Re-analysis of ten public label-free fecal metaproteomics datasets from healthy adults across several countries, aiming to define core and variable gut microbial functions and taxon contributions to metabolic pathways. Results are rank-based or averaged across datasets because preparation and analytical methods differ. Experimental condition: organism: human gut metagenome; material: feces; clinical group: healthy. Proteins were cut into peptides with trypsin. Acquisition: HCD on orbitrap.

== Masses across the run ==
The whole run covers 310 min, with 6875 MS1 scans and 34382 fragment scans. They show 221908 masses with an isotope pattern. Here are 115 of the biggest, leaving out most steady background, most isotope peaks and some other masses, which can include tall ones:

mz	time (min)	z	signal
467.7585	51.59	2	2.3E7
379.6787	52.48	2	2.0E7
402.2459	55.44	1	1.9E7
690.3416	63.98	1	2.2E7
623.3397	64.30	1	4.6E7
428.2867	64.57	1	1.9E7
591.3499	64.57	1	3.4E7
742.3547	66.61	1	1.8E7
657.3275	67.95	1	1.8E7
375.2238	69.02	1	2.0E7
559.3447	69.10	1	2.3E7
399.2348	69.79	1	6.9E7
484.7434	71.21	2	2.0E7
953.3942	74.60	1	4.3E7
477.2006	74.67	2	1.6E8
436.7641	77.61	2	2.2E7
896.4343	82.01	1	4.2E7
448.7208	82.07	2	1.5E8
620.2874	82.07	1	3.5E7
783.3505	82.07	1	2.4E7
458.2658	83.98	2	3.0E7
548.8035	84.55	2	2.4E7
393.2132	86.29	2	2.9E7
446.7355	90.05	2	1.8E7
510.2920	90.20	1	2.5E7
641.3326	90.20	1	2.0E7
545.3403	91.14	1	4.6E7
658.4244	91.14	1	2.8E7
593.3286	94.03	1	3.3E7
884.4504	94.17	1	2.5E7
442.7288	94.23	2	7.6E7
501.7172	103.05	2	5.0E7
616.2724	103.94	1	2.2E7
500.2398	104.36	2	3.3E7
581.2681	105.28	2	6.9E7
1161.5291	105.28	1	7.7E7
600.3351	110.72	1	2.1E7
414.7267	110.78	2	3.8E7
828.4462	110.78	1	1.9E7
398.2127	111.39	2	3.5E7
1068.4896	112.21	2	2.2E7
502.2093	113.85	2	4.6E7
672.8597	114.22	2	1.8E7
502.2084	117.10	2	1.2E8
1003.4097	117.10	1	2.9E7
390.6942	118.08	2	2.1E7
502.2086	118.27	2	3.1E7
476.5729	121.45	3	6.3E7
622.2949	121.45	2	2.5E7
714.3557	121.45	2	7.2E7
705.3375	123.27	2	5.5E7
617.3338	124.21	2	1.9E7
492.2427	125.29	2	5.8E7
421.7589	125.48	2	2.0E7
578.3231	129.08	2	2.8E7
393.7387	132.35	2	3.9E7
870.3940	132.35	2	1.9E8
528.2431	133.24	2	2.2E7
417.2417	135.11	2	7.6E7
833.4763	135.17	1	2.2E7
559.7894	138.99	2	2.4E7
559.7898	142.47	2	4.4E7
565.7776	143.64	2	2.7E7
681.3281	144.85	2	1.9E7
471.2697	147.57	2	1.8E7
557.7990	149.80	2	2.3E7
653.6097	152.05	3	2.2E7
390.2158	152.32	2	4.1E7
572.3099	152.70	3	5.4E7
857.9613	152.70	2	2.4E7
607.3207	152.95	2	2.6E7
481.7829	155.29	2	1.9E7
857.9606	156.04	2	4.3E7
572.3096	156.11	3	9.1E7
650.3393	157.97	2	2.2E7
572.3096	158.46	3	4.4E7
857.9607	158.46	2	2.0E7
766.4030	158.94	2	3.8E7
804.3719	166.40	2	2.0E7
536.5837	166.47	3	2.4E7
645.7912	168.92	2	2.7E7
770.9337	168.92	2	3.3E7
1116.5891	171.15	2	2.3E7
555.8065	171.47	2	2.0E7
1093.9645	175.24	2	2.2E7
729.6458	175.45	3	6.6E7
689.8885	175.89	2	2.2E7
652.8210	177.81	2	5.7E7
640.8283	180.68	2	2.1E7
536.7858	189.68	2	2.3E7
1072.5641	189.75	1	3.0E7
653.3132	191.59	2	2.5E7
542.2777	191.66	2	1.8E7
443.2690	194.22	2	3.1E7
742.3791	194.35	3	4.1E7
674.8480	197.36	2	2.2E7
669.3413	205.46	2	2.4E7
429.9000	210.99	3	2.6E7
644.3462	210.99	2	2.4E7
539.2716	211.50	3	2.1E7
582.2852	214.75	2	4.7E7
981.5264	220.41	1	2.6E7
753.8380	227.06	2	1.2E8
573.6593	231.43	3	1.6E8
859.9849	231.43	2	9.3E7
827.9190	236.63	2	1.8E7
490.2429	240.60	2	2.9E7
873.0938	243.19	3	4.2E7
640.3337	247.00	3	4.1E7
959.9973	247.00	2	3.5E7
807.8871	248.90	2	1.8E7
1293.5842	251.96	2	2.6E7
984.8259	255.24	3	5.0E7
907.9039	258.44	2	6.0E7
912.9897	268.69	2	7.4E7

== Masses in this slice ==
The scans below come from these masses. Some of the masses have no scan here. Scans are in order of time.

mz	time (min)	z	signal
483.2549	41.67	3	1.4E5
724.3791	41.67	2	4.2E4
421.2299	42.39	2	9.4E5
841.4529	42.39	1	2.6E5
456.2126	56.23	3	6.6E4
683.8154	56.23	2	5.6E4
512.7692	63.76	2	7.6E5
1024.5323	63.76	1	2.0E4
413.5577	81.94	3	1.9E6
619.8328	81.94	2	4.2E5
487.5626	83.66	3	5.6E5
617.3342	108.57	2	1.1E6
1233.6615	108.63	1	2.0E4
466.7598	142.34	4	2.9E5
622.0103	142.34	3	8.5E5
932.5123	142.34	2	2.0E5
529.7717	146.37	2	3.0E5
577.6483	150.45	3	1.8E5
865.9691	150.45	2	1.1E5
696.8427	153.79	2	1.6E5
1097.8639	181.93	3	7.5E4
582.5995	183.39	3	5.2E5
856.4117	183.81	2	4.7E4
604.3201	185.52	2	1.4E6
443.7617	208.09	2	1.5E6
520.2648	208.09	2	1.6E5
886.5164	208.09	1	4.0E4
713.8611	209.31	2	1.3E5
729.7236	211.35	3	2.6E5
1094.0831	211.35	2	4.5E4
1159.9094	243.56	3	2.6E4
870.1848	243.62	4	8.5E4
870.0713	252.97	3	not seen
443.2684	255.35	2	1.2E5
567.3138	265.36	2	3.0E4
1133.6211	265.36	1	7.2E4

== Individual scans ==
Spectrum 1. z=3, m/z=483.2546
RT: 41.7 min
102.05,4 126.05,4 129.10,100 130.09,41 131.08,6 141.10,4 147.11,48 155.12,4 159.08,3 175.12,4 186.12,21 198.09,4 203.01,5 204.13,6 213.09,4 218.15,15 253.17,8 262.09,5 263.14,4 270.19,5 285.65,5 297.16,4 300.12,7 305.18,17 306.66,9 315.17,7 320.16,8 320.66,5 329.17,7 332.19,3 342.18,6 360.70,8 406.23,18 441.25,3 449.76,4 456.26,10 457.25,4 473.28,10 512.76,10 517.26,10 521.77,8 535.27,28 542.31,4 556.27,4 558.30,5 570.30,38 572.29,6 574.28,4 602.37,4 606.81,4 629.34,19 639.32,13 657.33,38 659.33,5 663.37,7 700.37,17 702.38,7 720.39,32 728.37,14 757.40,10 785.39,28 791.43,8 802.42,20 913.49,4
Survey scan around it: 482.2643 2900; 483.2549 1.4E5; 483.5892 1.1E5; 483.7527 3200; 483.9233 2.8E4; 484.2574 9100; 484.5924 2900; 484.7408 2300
Fragment assignments:
  147.11 y1 +K
  218.15 y2 +A
  305.18 y3 +S
  406.23 y4 +T
  535.27 y5 +E
  663.37 y6 +K
  332.19 y6^2
  720.39 y7 +G
  360.70 y7^2
  791.43 y8 +A
  270.19 b2 +LR
  456.26 b4 +EG
  570.30 b5 +N
  285.65 b5^2
  657.33 b6 +S
  329.17 b6^2
  728.37 b7 +A
  785.39 b8 +G
  913.49 b9 +K
  521.77 b10^2 +E
  572.29 b11^2 +T
  129.10 y1-18
  130.09 y1-17
  517.26 y5-18
  702.38 y7-18
  253.17 b2-17
  639.32 b6-18
  320.16 b6-18^2
  320.66 b6-17^2
  512.76 b10-18^2
  606.81 b12-18^2
  542.31 a5
  629.34 a6
  700.37 a7
  757.40 a8
  131.08 internal SA-28
  159.08 internal SA
  186.12 internal GK
  102.05 immonium E
Candidates:
#1 LREGNSAGKETSAK (confidence 0.99)

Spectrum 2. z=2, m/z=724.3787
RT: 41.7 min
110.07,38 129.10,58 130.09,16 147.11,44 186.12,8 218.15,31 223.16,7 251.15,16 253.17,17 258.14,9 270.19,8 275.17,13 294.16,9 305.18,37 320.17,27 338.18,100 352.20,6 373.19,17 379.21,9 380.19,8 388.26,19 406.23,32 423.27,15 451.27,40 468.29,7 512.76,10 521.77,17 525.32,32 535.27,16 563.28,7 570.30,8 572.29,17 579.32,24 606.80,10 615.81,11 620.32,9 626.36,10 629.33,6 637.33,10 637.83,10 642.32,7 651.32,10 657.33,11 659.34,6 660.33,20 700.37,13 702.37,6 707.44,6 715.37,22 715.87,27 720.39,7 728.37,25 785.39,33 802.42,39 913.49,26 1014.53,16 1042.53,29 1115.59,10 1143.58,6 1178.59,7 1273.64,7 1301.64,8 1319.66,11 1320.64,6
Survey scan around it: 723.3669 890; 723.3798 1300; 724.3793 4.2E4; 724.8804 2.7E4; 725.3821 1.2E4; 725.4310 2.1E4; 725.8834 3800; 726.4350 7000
Same neutral mass as scan 1, in a different charge state and at about the same time. The peaks in common include scan 1's b10^2, b11^2, y1, y2, y3, y4, y5 and y7.
Fragment assignments:
  147.11 y1 +K
  218.15 y2 +A
  305.18 y3 +S
  406.23 y4 +T
  535.27 y5 +E
  720.39 y7 +GK
  270.19 b2 +LR
  570.30 b5 +EGN
  657.33 b6 +S
  728.37 b7 +A
  785.39 b8 +G
  913.49 b9 +K
  1042.53 b10 +E
  521.77 b10^2
  1143.58 b11 +T
  572.29 b11^2
  615.81 b12^2 +S
  1301.64 b13 +A
  651.32 b13^2
  129.10 y1-18
  130.09 y1-17
  253.17 b2-17
  512.76 b10-18^2
  563.28 b11-18^2
  606.80 b12-18^2
  642.32 b13-18^2
  700.37 a7
  1014.53 a10
  1115.59 a11
  715.37 precursor-18^2
  715.87 precursor-17^2
  186.12 internal GK
  258.14 internal KE
Candidates:
#1 LREGNSAGKETSAK (confidence 0.99)

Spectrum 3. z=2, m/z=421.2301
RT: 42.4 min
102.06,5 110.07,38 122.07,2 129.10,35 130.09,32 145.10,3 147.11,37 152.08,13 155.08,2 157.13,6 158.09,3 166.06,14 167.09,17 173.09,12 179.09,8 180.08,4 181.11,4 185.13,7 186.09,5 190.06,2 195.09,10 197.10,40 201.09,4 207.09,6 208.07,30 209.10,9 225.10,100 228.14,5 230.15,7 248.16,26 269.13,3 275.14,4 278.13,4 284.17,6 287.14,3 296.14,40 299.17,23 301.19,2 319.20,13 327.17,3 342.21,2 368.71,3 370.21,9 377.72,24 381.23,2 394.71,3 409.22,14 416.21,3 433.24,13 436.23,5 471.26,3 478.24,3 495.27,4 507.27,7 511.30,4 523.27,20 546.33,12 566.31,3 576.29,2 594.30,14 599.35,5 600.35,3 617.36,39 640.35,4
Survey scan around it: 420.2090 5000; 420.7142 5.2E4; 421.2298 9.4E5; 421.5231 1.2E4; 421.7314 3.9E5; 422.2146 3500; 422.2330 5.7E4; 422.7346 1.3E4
Fragment assignments:
  147.11 y1 +K
  248.16 y2 +T
  319.20 y3 +A
  433.24 y4 +N
  546.33 y5 +L
  617.36 y6 +A
  377.72 y7^2 +H
  225.10 b2 +SH
  296.14 b3 +A
  409.22 b4 +L
  523.27 b5 +N
  594.30 b6 +A
  129.10 y1-18
  130.09 y1-17
  230.15 y2-18
  301.19 y3-18
  416.21 y4-17
  599.35 y6-18
  368.71 y7-18^2
  207.09 b2-18
  278.13 b3-18
  576.29 b6-18
  197.10 a2
  381.23 a4
  495.27 a5
  566.31 a6
  145.10 internal AT-28
  155.08 internal AT-18
  157.13 internal AL-28
  158.09 internal NA-28
  173.09 internal AT
  181.11 internal HA-28
  185.13 internal AL
  186.09 internal NA
  209.10 internal HA
  228.14 internal LN
  269.13 internal NAT-18
  287.14 internal NAT
  299.17 internal ALN
  370.21 internal ALNA
  436.23 internal HALN
  110.07 immonium H
Candidates:
#1 SHALNATK (confidence 0.99)

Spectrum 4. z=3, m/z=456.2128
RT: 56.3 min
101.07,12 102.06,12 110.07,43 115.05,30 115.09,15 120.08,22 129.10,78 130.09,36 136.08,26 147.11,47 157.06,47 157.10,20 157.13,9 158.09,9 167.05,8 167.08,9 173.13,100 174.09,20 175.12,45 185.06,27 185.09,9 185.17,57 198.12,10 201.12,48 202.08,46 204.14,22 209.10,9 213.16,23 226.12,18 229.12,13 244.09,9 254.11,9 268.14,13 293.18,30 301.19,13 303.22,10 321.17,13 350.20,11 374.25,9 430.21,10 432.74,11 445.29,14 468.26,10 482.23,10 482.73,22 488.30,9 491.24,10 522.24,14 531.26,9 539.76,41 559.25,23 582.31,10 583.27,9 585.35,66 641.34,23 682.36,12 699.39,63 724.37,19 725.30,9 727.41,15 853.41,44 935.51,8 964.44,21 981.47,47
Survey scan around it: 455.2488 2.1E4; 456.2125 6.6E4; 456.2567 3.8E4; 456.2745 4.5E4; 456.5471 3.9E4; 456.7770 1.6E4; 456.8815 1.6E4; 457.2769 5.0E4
Fragment assignments:
  147.11 y1 +K
  724.37 y5
  853.41 y6 +E
  981.47 y7 +Q
  491.24 y7^2
  539.76 y8^2 +P
  202.08 b2 +SN
  129.10 y1-18
  130.09 y1-17
  964.44 y7-17
  482.23 y7-18^2
  482.73 y7-17^2
  531.26 y8-17^2
  185.06 b2-17
  174.09 a2
  101.07 immonium Q
  102.06 immonium E
  136.08 immonium Y
Candidates:
#1 SNSPQEERYEK (confidence 0.99)

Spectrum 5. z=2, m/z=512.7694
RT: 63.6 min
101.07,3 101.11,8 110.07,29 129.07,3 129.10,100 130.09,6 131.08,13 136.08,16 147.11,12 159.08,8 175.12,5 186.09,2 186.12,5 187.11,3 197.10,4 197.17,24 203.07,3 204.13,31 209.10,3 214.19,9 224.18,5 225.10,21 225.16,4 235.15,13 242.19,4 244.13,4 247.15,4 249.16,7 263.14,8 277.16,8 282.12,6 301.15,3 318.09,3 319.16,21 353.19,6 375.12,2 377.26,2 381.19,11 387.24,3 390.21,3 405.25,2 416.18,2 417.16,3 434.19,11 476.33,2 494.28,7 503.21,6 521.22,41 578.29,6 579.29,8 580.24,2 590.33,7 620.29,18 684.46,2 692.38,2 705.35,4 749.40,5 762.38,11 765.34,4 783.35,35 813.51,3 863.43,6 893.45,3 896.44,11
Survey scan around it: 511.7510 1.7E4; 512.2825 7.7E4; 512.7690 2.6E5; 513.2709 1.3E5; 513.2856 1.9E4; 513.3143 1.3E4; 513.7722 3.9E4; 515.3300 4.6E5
Fragment assignments:
  147.11 y1 +K
  204.13 y2 +G
  319.16 y3 +D
  434.19 y4 +D
  521.22 y5 +S
  620.29 y6 +V
  783.35 y7 +Y
  896.44 y8 +I
  242.19 b2 +KI
  405.25 b3 +Y
  129.10 y1-18
  130.09 y1-17
  186.12 y2-18
  187.11 y2-17
  301.15 y3-18
  416.18 y4-18
  417.16 y4-17
  503.21 y5-18
  765.34 y7-18
  224.18 b2-18
  225.16 b2-17
  387.24 b3-18
  101.11 a1
  214.19 a2
  377.26 a3
  203.07 internal SD
  235.15 internal YV-28
  249.16 internal IY-28
  263.14 internal YV
  277.16 internal IY
  318.09 internal SDD
  375.12 internal SDDG
  136.08 immonium Y
Candidates:
#1 KIYVSDDGK (confidence 0.99)

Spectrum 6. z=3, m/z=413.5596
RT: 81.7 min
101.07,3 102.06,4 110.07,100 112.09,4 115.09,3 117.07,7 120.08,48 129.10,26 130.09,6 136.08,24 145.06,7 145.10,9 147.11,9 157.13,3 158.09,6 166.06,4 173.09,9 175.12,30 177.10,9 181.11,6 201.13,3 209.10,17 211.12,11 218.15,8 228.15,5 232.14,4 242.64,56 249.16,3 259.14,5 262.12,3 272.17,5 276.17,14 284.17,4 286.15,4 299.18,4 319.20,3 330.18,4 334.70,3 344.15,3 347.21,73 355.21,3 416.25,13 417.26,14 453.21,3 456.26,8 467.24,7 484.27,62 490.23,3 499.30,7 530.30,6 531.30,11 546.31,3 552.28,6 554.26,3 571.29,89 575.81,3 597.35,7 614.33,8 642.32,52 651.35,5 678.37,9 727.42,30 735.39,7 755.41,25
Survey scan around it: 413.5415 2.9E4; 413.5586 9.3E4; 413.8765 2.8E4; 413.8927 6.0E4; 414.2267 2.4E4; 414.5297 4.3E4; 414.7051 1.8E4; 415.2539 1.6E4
Fragment assignments:
  175.12 y1 +R
  276.17 y2 +T
  347.21 y3 +A
  484.27 y4 +H
  242.64 y4^2
  597.35 y5 +L
  299.18 y5^2
  334.70 y6^2 +A
  228.15 b2 +AR
  456.26 b4 +VE
  571.29 b5 +D
  286.15 b5^2
  642.32 b6 +A
  755.41 b7 +L
  158.09 y1-17
  259.14 y2-17
  330.18 y3-17
  467.24 y4-17
  575.81 y10-17^2
  211.12 b2-17
  554.26 b5-17
  614.33 a6
  727.42 a7
  145.10 internal AT-28
  173.09 internal AT
  181.11 internal HA-28
  209.10 internal HA
  344.15 internal VED
  102.06 immonium E
  110.07 immonium H
  112.09 immonium R-17
Candidates:
#1 ARVEDALHATR (confidence 0.99)

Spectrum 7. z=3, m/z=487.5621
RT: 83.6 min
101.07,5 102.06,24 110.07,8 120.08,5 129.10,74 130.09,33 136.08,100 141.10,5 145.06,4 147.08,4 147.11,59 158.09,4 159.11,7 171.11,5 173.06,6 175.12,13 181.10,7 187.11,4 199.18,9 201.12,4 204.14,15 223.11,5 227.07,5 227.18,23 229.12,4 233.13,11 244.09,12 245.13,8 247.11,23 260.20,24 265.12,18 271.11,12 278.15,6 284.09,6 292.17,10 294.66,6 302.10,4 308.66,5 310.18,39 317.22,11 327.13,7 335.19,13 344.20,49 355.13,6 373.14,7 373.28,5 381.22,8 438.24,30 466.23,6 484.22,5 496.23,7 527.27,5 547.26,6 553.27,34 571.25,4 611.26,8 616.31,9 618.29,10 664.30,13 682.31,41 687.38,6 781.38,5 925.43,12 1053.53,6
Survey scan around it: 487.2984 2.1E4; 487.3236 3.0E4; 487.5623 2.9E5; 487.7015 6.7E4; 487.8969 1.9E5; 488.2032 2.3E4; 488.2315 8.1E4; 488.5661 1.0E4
Fragment assignments:
  147.11 y1 +K
  310.18 y2 +Y
  381.22 y3 +A
  438.24 y4 +G
  553.27 y5 +N(deam)
  682.31 y6 +E
  781.38 y7 +V
  925.43 y9 +GS
  1053.53 y10 +K
  527.27 y10^2
  129.10 y1-18
  130.09 y1-17
  292.17 y2-18
  147.08 y2-17^2
  664.30 y6-18
  181.10 b2-64
  616.31 b6-64
  466.23 precursor-64^3
  145.06 internal GS
  159.11 internal SV-28
  173.06 internal N(deam)G
  187.11 internal SV
  201.12 internal VE-28
  229.12 internal VE
  244.09 internal N(deam)GA
  284.09 internal EN(deam)G-18
  302.10 internal EN(deam)G
  373.14 internal EN(deam)GA
  102.06 immonium E
  136.08 immonium Y
Candidates:
#1 M(ox)PYKGSVEN(deam)GAYK (confidence 0.75)
#2 MP(ox)YKGSVEN(deam)GAYK (confidence 0.20)

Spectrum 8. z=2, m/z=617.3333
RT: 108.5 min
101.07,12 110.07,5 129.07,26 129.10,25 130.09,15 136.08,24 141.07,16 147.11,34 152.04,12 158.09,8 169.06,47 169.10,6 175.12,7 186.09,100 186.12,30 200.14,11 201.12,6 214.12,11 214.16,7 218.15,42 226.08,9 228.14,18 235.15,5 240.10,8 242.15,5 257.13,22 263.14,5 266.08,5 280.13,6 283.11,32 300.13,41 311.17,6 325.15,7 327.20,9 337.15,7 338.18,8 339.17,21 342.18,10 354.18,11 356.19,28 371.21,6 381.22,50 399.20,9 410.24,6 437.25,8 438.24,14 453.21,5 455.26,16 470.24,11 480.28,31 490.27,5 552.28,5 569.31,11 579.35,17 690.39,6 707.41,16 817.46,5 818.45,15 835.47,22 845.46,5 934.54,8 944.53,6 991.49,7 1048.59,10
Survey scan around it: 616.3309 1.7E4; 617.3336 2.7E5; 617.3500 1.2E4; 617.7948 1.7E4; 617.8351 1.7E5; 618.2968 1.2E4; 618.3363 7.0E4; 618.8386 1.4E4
Fragment assignments:
  147.11 y1 +K
  218.15 y2 +A
  381.22 y3 +Y
  480.28 y4 +V
  579.35 y5 +V
  707.41 y6 +Q
  835.47 y7 +Q
  934.54 y8 +V
  1048.59 y9 +N
  186.09 b2 +GQ
  300.13 b3 +N
  399.20 b4 +V
  129.10 y1-18
  130.09 y1-17
  200.14 y2-18
  201.12 y2-17
  690.39 y6-17
  818.45 y7-17
  169.06 b2-17
  283.11 b3-17
  158.09 a2
  371.21 a4
  186.12 internal NV-28
  214.12 internal NV
  228.14 internal VQ
  235.15 internal VY-28
  257.13 internal QQ
  263.14 internal VY
  327.20 internal QVV
  342.18 internal QNV
  356.19 internal VQQ
  455.26 internal VQQV
  470.24 internal QNVQ
  490.27 internal QVVY
  101.07 immonium Q
  136.08 immonium Y
Candidates:
#1 GQNVQQVVYAK (confidence 0.99)

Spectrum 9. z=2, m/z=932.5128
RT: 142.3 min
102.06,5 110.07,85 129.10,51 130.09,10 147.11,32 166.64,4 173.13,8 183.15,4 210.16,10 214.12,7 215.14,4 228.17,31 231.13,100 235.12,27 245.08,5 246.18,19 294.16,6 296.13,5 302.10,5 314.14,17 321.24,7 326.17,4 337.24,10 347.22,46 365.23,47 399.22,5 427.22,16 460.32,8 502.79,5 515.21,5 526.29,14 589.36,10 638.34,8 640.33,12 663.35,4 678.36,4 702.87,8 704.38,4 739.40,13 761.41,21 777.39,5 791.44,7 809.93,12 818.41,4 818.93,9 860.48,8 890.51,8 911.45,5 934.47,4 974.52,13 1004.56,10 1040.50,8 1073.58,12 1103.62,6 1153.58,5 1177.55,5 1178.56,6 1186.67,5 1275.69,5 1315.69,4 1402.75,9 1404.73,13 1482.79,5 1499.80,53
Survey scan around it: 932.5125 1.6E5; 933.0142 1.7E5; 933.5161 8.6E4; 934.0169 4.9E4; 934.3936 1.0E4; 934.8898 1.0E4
Fragment assignments:
  147.11 y1 +K
  246.18 y2 +V
  460.32 y4 +IT
  589.36 y5 +E
  704.38 y6 +D
  761.41 y7 +G
  860.48 y8 +V
  974.52 y9 +N
  1073.58 y10 +V
  1186.67 y11 +I
  1402.75 y13 +SE
  1499.80 y14 +P
  818.93 y15^2 +H
  228.17 b2 +VK
  365.23 b3 +H
  678.36 b6 +PSE
  791.44 b7 +I
  890.51 b8 +V
  1004.56 b9 +N
  502.79 b9^2
  1103.62 b10 +V
  1275.69 b12 +GD
  638.34 b12^2
  1404.73 b13 +E
  702.87 b13^2
  809.93 b15^2 +IT
  129.10 y1-18
  130.09 y1-17
  1482.79 y14-17
  210.16 b2-18
  347.22 b3-18
  337.24 a3
  214.12 internal VN
  215.14 internal IT
  235.12 internal HP
  245.08 internal DE
  296.13 internal PSE-18
  302.10 internal GDE
  314.14 internal PSE
  427.22 internal PSEI
  526.29 internal PSEIV
  640.33 internal PSEIVN
  102.06 immonium E
  110.07 immonium H
Candidates:
#1 VKHPSEIVNVGDEITVK (confidence 0.99)

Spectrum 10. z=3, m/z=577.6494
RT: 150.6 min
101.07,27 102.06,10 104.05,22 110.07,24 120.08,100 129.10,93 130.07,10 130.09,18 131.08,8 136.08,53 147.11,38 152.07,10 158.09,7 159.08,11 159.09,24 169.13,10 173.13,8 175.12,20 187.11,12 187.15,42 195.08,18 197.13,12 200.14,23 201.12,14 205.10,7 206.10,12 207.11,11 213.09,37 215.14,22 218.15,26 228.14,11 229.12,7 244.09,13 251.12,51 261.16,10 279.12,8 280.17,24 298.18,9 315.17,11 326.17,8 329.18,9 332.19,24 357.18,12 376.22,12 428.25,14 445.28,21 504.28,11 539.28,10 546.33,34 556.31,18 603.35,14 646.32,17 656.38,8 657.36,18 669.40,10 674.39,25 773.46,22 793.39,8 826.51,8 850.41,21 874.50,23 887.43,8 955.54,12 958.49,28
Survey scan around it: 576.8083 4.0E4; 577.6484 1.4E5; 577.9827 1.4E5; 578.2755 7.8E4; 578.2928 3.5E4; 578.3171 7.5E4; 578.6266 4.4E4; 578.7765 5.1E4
Fragment assignments:
  147.11 y1 +K
  218.15 y2 +A
  332.19 y3 +N
  445.28 y4 +L
  546.33 y5 +T
  674.39 y6 +Q
  773.46 y7 +V
  200.14 b2 +AK
  428.25 b4 +ID
  556.31 b5 +Q
  669.40 b6 +L
  958.49 b9 +SSD
  129.10 y1-18
  130.09 y1-17
  201.12 y2-17
  315.17 y3-17
  656.38 y6-18
  657.36 y6-17
  329.18 y6-17^2
  539.28 b5-17
  357.18 internal IDQ
  101.07 immonium Q
Candidates:
#1 AKIDQLSSDVQTLNAK (confidence 0.99)

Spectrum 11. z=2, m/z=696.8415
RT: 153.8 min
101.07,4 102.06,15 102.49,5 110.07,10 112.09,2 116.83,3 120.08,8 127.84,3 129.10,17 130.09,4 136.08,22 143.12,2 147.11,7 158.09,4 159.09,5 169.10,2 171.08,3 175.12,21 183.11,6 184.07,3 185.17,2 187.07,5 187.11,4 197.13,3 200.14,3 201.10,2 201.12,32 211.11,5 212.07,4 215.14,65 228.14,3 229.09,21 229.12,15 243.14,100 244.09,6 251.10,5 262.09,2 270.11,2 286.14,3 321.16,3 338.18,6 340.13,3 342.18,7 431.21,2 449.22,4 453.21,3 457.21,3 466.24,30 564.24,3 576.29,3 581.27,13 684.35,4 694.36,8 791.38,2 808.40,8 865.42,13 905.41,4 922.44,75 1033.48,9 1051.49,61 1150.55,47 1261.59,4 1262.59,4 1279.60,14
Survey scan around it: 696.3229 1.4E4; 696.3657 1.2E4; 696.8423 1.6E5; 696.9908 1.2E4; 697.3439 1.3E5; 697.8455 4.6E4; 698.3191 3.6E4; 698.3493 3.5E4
Fragment assignments:
  175.12 y1 +R
  338.18 y2 +Y
  466.24 y3 +Q
  581.27 y4 +D
  694.36 y5 +L
  808.40 y6 +N
  865.42 y7 +G
  922.44 y8 +G
  1051.49 y9 +E
  1150.55 y10 +V
  1279.60 y11 +E
  243.14 b2 +IE
  158.09 y1-17
  321.16 y2-17
  449.22 y3-17
  564.24 y4-17
  791.38 y6-17
  905.41 y8-17
  453.21 y8-17^2
  1033.48 y9-18
  1261.59 y11-18
  215.14 a2
  187.07 internal EG
  200.14 internal NL-28
  201.12 internal EV-28
  211.11 internal EV-18
  228.14 internal NL
  229.09 internal GGN
  229.12 internal EV
  244.09 internal DQ
  286.14 internal VEG
  342.18 internal GGNL
  101.07 immonium Q
  102.06 immonium E
  112.09 immonium R-17
  136.08 immonium Y
  1262.59 y11-18 13C
Candidates:
#1 IEVEGGNLDQYR (confidence 0.99)

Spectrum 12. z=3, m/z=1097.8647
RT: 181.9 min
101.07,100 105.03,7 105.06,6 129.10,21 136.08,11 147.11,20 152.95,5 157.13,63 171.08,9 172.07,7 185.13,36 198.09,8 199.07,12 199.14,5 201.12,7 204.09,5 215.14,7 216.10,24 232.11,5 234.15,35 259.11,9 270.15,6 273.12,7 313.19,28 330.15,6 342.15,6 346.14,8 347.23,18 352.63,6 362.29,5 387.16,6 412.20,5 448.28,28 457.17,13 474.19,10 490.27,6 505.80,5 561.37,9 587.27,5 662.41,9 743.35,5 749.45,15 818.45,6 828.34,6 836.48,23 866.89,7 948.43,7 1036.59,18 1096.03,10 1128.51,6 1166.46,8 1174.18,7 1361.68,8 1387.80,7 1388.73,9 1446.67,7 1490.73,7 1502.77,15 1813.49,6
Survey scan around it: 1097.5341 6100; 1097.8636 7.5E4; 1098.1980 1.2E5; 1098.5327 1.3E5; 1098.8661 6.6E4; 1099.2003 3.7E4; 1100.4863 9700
Fragment assignments:
  147.11 y1 +K
  234.15 y2 +S
  347.23 y3 +L
  448.28 y4 +T
  561.37 y5 +L
  662.41 y6 +T
  749.45 y7 +S
  836.48 y8 +S
  1036.59 y10 +SL
  1502.77 y14
  1096.03 y20^2
  1446.67 y27^2
  185.13 b2 +AL
  313.19 b3 +Q
  1128.51 b21^2
  129.10 y1-18
  818.45 y8-18
  157.13 a2
  172.07 internal GN
  198.09 internal QS-18
  215.14 internal TL
  216.10 internal QS
  259.11 internal SGN
  273.12 internal QSG
  346.14 internal SGNS
  387.16 internal QSGN
  101.07 immonium Q
  136.08 immonium Y
Candidates:
#1 ALQSGNSQESVTEQDSKDSTYSLSSTLTLSK (confidence 0.90)

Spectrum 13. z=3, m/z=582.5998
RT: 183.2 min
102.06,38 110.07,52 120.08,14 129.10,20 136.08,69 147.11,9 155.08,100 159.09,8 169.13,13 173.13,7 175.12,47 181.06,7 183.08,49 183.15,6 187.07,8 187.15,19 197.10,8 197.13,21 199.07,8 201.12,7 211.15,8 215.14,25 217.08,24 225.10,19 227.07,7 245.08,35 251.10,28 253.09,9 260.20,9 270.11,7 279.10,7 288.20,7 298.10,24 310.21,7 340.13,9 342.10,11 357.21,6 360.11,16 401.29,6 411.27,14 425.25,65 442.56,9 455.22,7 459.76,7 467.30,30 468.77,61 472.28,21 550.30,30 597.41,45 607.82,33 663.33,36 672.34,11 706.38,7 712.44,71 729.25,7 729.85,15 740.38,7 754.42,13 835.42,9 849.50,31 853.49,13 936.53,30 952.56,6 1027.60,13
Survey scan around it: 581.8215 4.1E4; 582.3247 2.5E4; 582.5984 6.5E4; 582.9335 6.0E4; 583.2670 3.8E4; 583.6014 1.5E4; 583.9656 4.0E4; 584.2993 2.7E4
Fragment assignments: nothing assigned
Candidates: none found

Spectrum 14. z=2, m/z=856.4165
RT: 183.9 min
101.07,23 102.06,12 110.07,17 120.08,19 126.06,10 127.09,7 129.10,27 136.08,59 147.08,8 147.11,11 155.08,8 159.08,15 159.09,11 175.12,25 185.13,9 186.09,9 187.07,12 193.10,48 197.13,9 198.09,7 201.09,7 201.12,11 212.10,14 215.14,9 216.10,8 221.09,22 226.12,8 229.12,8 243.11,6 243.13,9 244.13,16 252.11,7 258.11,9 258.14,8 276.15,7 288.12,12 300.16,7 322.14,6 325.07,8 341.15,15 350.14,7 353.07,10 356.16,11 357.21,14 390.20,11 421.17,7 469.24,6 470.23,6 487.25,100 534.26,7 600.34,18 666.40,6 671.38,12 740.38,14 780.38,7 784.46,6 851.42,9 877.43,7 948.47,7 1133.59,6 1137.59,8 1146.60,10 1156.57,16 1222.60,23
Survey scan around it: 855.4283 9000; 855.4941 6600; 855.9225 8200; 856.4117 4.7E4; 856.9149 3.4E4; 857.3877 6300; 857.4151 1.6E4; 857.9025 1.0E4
Fragment assignments:
  147.11 y1 +K
  276.15 y2 +E
  390.20 y3 +N
  487.25 y4 +P
  600.34 y5 +L
  671.38 y6 +A
  784.46 y7 +I
  1133.59 y10 +GYE
  221.09 b2 +GY
  322.14 b3 +T
  129.10 y1-18
  258.14 y2-18
  469.24 y4-18
  470.23 y4-17
  193.10 a2
  258.11 internal GEA
  288.12 internal TGE
  341.15 internal PNE
  350.14 internal GYE
  421.17 internal EAGY
  102.06 immonium E
  136.08 immonium Y
Candidates:
#1 GYTGEAGYEIALPNEK (confidence 0.99)

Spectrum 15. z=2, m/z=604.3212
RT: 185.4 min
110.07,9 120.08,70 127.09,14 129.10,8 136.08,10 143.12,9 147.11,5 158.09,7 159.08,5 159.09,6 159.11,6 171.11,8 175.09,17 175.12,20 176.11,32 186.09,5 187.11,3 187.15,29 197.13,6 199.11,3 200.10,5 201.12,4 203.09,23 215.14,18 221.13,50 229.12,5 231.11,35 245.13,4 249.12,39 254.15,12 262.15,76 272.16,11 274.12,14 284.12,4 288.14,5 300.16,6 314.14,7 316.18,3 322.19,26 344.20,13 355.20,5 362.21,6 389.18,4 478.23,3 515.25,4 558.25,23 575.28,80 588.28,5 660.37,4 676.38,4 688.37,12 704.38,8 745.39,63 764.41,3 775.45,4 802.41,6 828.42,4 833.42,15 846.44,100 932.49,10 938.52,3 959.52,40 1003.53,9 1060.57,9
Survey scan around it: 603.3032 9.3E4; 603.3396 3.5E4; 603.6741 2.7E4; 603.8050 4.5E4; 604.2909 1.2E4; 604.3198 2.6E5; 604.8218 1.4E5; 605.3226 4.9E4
Fragment assignments:
  175.12 y1 +R
  262.15 y2 +S
  478.23 y4 +TD
  575.28 y5 +P
  288.14 y5^2
  688.37 y6 +L
  745.39 y7 +G
  846.44 y8 +T
  959.52 y9 +I
  1060.57 y10 +T
  249.12 b2 +FT
  362.21 b3 +I
  158.09 y1-17
  245.13 y2-17
  558.25 y5-17
  828.42 y8-18
  231.11 b2-18
  344.20 b3-18
  221.13 a2
  143.12 internal GL-28
  159.08 internal TG
  171.11 internal GL
  187.15 internal TI-28
  197.13 internal TI-18
  199.11 internal PT
  215.14 internal TI
  254.15 internal ITG-18
  272.16 internal ITG
  314.14 internal PTD
  120.08 immonium F
Candidates:
#1 FTITGLPTDSR (confidence 0.99)
Likely co-fragmented peptide: AMAVEVPADFR, charge 2, m/z 603.30; its peaks: b2 203.09, b3 274.12, y2 322.19, y6 704.38, y7 833.42, y8 932.49, y9 1003.53

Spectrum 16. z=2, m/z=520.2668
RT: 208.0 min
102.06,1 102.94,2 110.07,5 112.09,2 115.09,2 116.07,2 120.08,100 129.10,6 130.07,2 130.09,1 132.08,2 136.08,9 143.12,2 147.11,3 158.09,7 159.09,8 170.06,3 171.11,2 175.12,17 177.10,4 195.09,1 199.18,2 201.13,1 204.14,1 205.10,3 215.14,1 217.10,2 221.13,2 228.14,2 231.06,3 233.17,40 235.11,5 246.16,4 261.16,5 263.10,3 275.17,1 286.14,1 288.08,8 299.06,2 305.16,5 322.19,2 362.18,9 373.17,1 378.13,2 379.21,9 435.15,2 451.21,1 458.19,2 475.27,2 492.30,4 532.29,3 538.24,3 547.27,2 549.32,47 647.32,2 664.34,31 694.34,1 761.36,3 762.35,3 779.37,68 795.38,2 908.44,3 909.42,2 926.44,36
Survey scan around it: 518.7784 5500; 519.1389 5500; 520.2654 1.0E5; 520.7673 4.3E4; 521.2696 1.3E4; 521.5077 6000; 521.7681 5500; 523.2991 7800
Fragment assignments:
  175.12 y1 +R
  322.19 y2 +F
  379.21 y3 +G
  492.30 y4 +L
  549.32 y5 +G
  664.34 y6 +D
  779.37 y7 +N(deam)
  926.44 y8 +F
  261.16 b2 +LF
  158.09 y1-17
  305.16 y2-17
  362.18 y3-17
  475.27 y4-17
  532.29 y5-17
  647.32 y6-17
  761.36 y7-18
  762.35 y7-17
  908.44 y8-18
  909.42 y8-17
  233.17 a2
  143.12 internal GL-28
  171.11 internal GL
  177.10 internal GF-28
  205.10 internal GF
  228.14 internal GLG
  231.06 internal N(deam)D
  235.11 internal FN(deam)-28
  263.10 internal FN(deam)
  286.14 internal DGL
  288.08 internal N(deam)DG
  378.13 internal FN(deam)D
  435.15 internal FN(deam)DG
  112.09 immonium R-17
  120.08 immonium F
Candidates:
#1 LFN(deam)DGLGFR (confidence 0.99)

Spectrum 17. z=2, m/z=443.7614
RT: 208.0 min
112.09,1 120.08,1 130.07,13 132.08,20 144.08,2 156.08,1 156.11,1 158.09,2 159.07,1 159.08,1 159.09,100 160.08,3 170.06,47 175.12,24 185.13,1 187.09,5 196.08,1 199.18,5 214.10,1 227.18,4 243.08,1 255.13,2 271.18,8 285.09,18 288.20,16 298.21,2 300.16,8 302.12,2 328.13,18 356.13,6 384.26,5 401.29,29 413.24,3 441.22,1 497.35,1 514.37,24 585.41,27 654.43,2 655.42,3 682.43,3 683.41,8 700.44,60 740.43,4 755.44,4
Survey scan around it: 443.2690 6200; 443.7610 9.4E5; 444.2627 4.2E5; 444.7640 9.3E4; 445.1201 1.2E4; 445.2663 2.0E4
Fragment assignments:
  175.12 y1 +R
  288.20 y2 +L
  401.29 y3 +L
  514.37 y4 +L
  585.41 y5 +A
  700.44 y6 +N(deam)
  302.12 b2 +WN(deam)
  158.09 y1-17
  271.18 y2-17
  384.26 y3-17
  497.35 y4-17
  683.41 y6-17
  285.09 b2-17
  356.13 b3-17
  185.13 internal AL
  199.18 internal LL-28
  227.18 internal LL
  298.21 internal ALL
  300.16 internal N(deam)AL
  413.24 internal N(deam)ALL
  112.09 immonium R-17
  159.09 immonium W
Candidates:
#1 WN(deam)ALLLR (confidence 0.99)

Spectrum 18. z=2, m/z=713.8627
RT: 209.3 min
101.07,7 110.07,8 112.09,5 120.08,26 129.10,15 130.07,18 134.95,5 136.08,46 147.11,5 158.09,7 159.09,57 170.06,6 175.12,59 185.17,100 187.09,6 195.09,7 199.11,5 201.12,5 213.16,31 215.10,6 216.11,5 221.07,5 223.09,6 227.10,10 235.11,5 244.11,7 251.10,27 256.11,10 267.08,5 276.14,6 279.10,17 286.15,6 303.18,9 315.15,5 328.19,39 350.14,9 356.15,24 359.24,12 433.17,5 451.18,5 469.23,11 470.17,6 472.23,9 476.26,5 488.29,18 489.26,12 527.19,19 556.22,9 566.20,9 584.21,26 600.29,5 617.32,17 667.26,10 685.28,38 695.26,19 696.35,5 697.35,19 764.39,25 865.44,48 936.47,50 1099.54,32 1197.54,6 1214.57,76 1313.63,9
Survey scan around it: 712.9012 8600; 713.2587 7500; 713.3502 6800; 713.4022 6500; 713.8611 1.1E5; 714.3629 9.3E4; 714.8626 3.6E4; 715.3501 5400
Fragment assignments:
  175.12 y1 +R
  303.18 y2 +Q
  489.26 y3 +W
  617.32 y4 +Q
  764.39 y5 +F
  865.44 y6 +T
  936.47 y7 +A
  1099.54 y8 +Y
  1214.57 y9 +D
  1313.63 y10 +V
  213.16 b2 +LV
  328.19 b3 +D
  158.09 y1-17
  286.15 y2-17
  472.23 y3-17
  600.29 y4-17
  1197.54 y9-17
  185.17 a2
  215.10 internal VD
  235.11 internal YA
  251.10 internal DY-28
  276.14 internal FQ
  279.10 internal DY
  315.15 internal QW
  350.14 internal DYA
  451.18 internal DYAT
  101.07 immonium Q
  112.09 immonium R-17
  120.08 immonium F
  136.08 immonium Y
  159.09 immonium W
Candidates:
#1 LVDYATFQWQR (confidence 0.99)

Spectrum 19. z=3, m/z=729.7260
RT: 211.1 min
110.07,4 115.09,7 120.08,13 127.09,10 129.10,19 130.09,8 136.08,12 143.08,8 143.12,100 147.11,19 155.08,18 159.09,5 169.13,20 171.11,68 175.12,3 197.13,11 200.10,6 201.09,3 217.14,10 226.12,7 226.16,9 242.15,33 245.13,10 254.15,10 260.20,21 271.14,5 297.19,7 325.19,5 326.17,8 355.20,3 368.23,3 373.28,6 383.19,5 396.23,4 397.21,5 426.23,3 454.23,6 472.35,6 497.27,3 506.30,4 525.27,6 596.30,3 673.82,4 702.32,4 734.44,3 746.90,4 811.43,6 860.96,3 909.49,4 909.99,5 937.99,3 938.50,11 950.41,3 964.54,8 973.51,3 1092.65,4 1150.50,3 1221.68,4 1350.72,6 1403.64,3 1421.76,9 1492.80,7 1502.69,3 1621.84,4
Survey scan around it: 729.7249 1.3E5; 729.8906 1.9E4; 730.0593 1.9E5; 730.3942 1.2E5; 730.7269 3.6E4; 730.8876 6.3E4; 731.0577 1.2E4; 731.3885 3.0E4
Fragment assignments:
  147.11 y1 +K
  260.20 y2 +L
  373.28 y3 +I
  472.35 y4 +V
  734.44 y6 +FD
  964.54 y8 +TE
  1221.68 y10 +EK
  1350.72 y11 +E
  1421.76 y12 +A
  1492.80 y13 +A
  746.90 y13^2
  1621.84 y14 +E
  811.43 y14^2
  860.96 y15^2 +V
  909.49 y16^2 +P
  937.99 y17^2 +G
  973.51 y18^2 +A
  171.11 b2 +AV
  242.15 b3 +A
  129.10 y1-18
  130.09 y1-17
  143.12 a2
  115.09 internal AA-28
  127.09 internal GP-28
  143.08 internal AA
  155.08 internal GP
  169.13 internal PV-28
  197.13 internal PV
  200.10 internal AAG
  201.09 internal EA
  226.12 internal AGP
  254.15 internal GPV
  325.19 internal AGPV
  326.17 internal PVE
  383.19 internal GPVE
  397.21 internal PVEA
  120.08 immonium F
  909.99 y16^2 13C
Candidates:
#1 AVAAGPVEAAEEKTEFDVILK (confidence 0.99)

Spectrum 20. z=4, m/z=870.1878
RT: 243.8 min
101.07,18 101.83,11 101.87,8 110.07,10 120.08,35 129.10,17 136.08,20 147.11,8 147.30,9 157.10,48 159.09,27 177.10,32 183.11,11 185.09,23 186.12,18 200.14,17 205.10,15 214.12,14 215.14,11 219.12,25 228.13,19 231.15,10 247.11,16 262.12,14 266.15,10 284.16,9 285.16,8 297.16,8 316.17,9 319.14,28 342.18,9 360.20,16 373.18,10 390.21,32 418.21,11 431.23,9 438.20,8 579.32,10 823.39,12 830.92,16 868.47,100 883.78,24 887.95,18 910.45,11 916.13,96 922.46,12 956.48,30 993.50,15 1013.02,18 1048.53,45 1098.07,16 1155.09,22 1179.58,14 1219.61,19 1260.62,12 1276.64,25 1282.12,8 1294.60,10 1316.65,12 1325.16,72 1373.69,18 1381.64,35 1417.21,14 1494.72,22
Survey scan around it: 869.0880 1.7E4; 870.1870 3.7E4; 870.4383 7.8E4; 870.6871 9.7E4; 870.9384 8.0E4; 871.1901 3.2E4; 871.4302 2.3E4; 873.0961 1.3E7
Fragment assignments:
  215.14 y2 +PV
  1260.62 y9
  830.92 y12^2 +PFR
  887.95 y13^2 +N
  956.48 y14^2 +H
  1013.02 y15^2 +I
  1048.53 y16^2 +A
  1098.07 y17^2 +V
  1155.09 y18^2 +N
  1219.61 y19^2 +E
  1276.64 y20^2 +N
  1325.16 y21^2 +P
  883.78 y21^3
  1373.69 y22^2 +P
  916.13 y22^3
  1417.21 y23^2 +S
  205.10 b2 +GF
  262.12 b3 +G
  319.14 b4 +G
  418.21 b5 +V
  1316.65 y21-17^2
  177.10 a2
  390.21 a5
  129.10 internal GV-28
  157.10 internal GV
  185.09 internal SP
  186.12 internal NV-28
  200.14 internal VQ-28
  214.12 internal NV
  228.13 internal VQ
  266.15 internal VSP-18
  284.16 internal VSP
  285.16 internal GVQ
  342.18 internal GGVQ
  438.20 internal PPNE
  101.07 immonium Q
  110.07 immonium H
  120.08 immonium F
  136.08 immonium Y
  159.09 immonium W
Candidates:
#1 GFGGVQVSPPNENVAIHNPFRPWWERYQPV (confidence 0.99)

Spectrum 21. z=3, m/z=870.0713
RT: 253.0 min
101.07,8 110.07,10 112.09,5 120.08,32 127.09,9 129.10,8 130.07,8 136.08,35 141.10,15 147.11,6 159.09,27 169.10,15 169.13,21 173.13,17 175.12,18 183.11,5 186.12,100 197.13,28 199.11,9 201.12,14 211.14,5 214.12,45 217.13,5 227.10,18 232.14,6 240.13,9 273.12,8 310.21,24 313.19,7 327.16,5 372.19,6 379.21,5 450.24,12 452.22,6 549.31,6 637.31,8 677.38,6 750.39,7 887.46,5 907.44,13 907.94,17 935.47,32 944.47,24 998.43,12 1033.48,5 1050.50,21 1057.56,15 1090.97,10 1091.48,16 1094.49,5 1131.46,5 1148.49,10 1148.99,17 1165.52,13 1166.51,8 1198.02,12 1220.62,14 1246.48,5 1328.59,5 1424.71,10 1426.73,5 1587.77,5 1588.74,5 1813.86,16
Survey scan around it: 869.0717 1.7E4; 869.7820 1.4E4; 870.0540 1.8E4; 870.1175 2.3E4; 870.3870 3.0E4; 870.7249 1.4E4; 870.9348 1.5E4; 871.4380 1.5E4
Fragment assignments:
  175.12 y1 +R
  232.14 y2 +G
  379.21 y3 +F
  450.24 y4 +A
  549.31 y5 +V
  677.38 y6 +Q
  935.47 y9 +GSN
  1148.49 y20^2
  214.12 b2 +NV
  313.19 b3 +V
  186.12 a2
  101.07 immonium Q
  112.09 immonium R-17
  120.08 immonium F
  159.09 immonium W
  1148.99 y20^2 13C
Candidates:
#1 NVVDGQPFTNWWDNGSNQVAFGR (confidence 0.90)

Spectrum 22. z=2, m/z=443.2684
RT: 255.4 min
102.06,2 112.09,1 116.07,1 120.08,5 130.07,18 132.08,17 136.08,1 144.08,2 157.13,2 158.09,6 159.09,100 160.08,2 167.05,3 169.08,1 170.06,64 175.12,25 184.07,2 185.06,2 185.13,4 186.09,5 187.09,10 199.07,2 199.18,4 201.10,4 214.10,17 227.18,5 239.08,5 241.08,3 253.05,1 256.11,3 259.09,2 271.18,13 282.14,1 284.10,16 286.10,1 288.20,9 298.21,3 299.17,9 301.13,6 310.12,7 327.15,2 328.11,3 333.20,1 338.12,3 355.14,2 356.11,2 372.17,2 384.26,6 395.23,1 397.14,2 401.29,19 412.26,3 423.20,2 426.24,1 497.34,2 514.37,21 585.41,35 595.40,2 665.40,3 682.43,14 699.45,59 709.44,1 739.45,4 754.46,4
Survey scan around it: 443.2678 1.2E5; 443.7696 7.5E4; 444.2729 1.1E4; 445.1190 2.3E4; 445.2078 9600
Compared with scan 17, this peptide measures about 0.99 Da lighter. The peaks in common include scan 17's y1, y2, y3, y4 and y5. Moved by the same mass: that scan's b2 to 301.13, y6 to 699.45.
Fragment assignments:
  175.12 y1 +R
  288.20 y2 +L
  401.29 y3 +L
  514.37 y4 +L
  585.41 y5 +A
  699.45 y6 +N
  301.13 b2 +WN
  372.17 b3 +A
  158.09 y1-17
  271.18 y2-17
  384.26 y3-17
  497.34 y4-17
  682.43 y6-17
  284.10 b2-17
  355.14 b3-17
  157.13 internal AL-28
  185.13 internal AL
  186.09 internal NA
  199.18 internal LL-28
  227.18 internal LL
  298.21 internal ALL
  299.17 internal NAL
  412.26 internal NALL
  112.09 immonium R-17
  159.09 immonium W
Candidates:
#1 WNALLLR (confidence 0.99)

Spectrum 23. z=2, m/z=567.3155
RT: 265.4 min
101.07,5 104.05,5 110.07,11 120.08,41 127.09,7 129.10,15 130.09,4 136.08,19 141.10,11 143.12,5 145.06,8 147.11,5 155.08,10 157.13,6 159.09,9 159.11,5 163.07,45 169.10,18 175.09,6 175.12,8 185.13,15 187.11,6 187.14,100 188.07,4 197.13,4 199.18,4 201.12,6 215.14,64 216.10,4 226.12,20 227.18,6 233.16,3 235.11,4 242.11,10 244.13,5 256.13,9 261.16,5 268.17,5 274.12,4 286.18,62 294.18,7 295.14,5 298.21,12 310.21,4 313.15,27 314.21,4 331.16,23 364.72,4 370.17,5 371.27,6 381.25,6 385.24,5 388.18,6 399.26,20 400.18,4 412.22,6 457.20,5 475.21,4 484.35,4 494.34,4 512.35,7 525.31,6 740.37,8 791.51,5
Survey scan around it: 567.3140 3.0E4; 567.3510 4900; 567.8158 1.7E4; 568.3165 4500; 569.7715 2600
Fragment assignments:
  163.07 y2 +SG
  331.16 y4 +PA
  388.18 y5 +G
  475.21 y6 +S
  215.14 b2 +TL
  286.18 b3 +A
  399.26 b4 +L
  512.35 b5 +L
  145.06 y2-18
  216.10 y3-18
  313.15 y4-18
  370.17 y5-18
  457.20 y6-18
  197.13 b2-18
  268.17 b3-18
  381.25 b4-18
  494.34 b5-18
  187.14 a2
  371.27 a4
  484.35 a5
  127.09 internal GP-28
  141.10 internal PA-28
  155.08 internal GP
  157.13 internal LA-28
  169.10 internal PA
  185.13 internal LA
  199.18 internal LL-28
  226.12 internal GPA
  227.18 internal LL
  233.16 internal LF-28
  235.11 internal FS
  242.11 internal SGP
  256.13 internal PAS
  261.16 internal LF
  298.21 internal LAL
  120.08 immonium F
Candidates:
#1 TLALLFSGPASG (confidence 0.99)

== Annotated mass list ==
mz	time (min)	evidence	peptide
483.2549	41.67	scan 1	LREGNSAGKETSAK
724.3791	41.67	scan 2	LREGNSAGKETSAK
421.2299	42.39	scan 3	SHALNATK
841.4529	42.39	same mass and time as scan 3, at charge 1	SHALNATK
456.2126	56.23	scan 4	SNSPQEERYEK
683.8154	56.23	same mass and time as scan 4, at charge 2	SNSPQEERYEK
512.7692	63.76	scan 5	KIYVSDDGK
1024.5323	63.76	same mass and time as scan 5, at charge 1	KIYVSDDGK
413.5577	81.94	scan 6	ARVEDALHATR
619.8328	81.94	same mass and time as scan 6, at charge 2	ARVEDALHATR
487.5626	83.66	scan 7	M(ox)PYKGSVEN(deam)GAYK (site uncertain)
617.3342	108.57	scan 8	GQNVQQVVYAK
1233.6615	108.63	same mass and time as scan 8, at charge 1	GQNVQQVVYAK
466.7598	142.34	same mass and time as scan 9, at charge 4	VKHPSEIVNVGDEITVK
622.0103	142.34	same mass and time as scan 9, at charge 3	VKHPSEIVNVGDEITVK
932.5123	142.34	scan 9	VKHPSEIVNVGDEITVK
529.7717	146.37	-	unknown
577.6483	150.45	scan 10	AKIDQLSSDVQTLNAK
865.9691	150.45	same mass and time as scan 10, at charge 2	AKIDQLSSDVQTLNAK
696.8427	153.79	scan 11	IEVEGGNLDQYR
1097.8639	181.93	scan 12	ALQSGNSQESVTEQDSKDSTYSLSSTLTLSK
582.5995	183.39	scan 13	unknown
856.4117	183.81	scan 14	GYTGEAGYEIALPNEK
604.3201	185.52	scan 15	FTITGLPTDSR
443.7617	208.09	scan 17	WN(deam)ALLLR
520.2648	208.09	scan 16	LFN(deam)DGLGFR
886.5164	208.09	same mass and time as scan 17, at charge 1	WN(deam)ALLLR
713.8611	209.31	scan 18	LVDYATFQWQR
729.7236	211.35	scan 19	AVAAGPVEAAEEKTEFDVILK
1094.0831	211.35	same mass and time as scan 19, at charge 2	AVAAGPVEAAEEKTEFDVILK
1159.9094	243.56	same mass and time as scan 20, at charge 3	GFGGVQVSPPNENVAIHNPFRPWWERYQPV
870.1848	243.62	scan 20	GFGGVQVSPPNENVAIHNPFRPWWERYQPV
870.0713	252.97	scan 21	NVVDGQPFTNWWDNGSNQVAFGR
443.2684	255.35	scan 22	WNALLLR
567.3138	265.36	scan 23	TLALLFSGPASG
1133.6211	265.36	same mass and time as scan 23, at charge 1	TLALLFSGPASG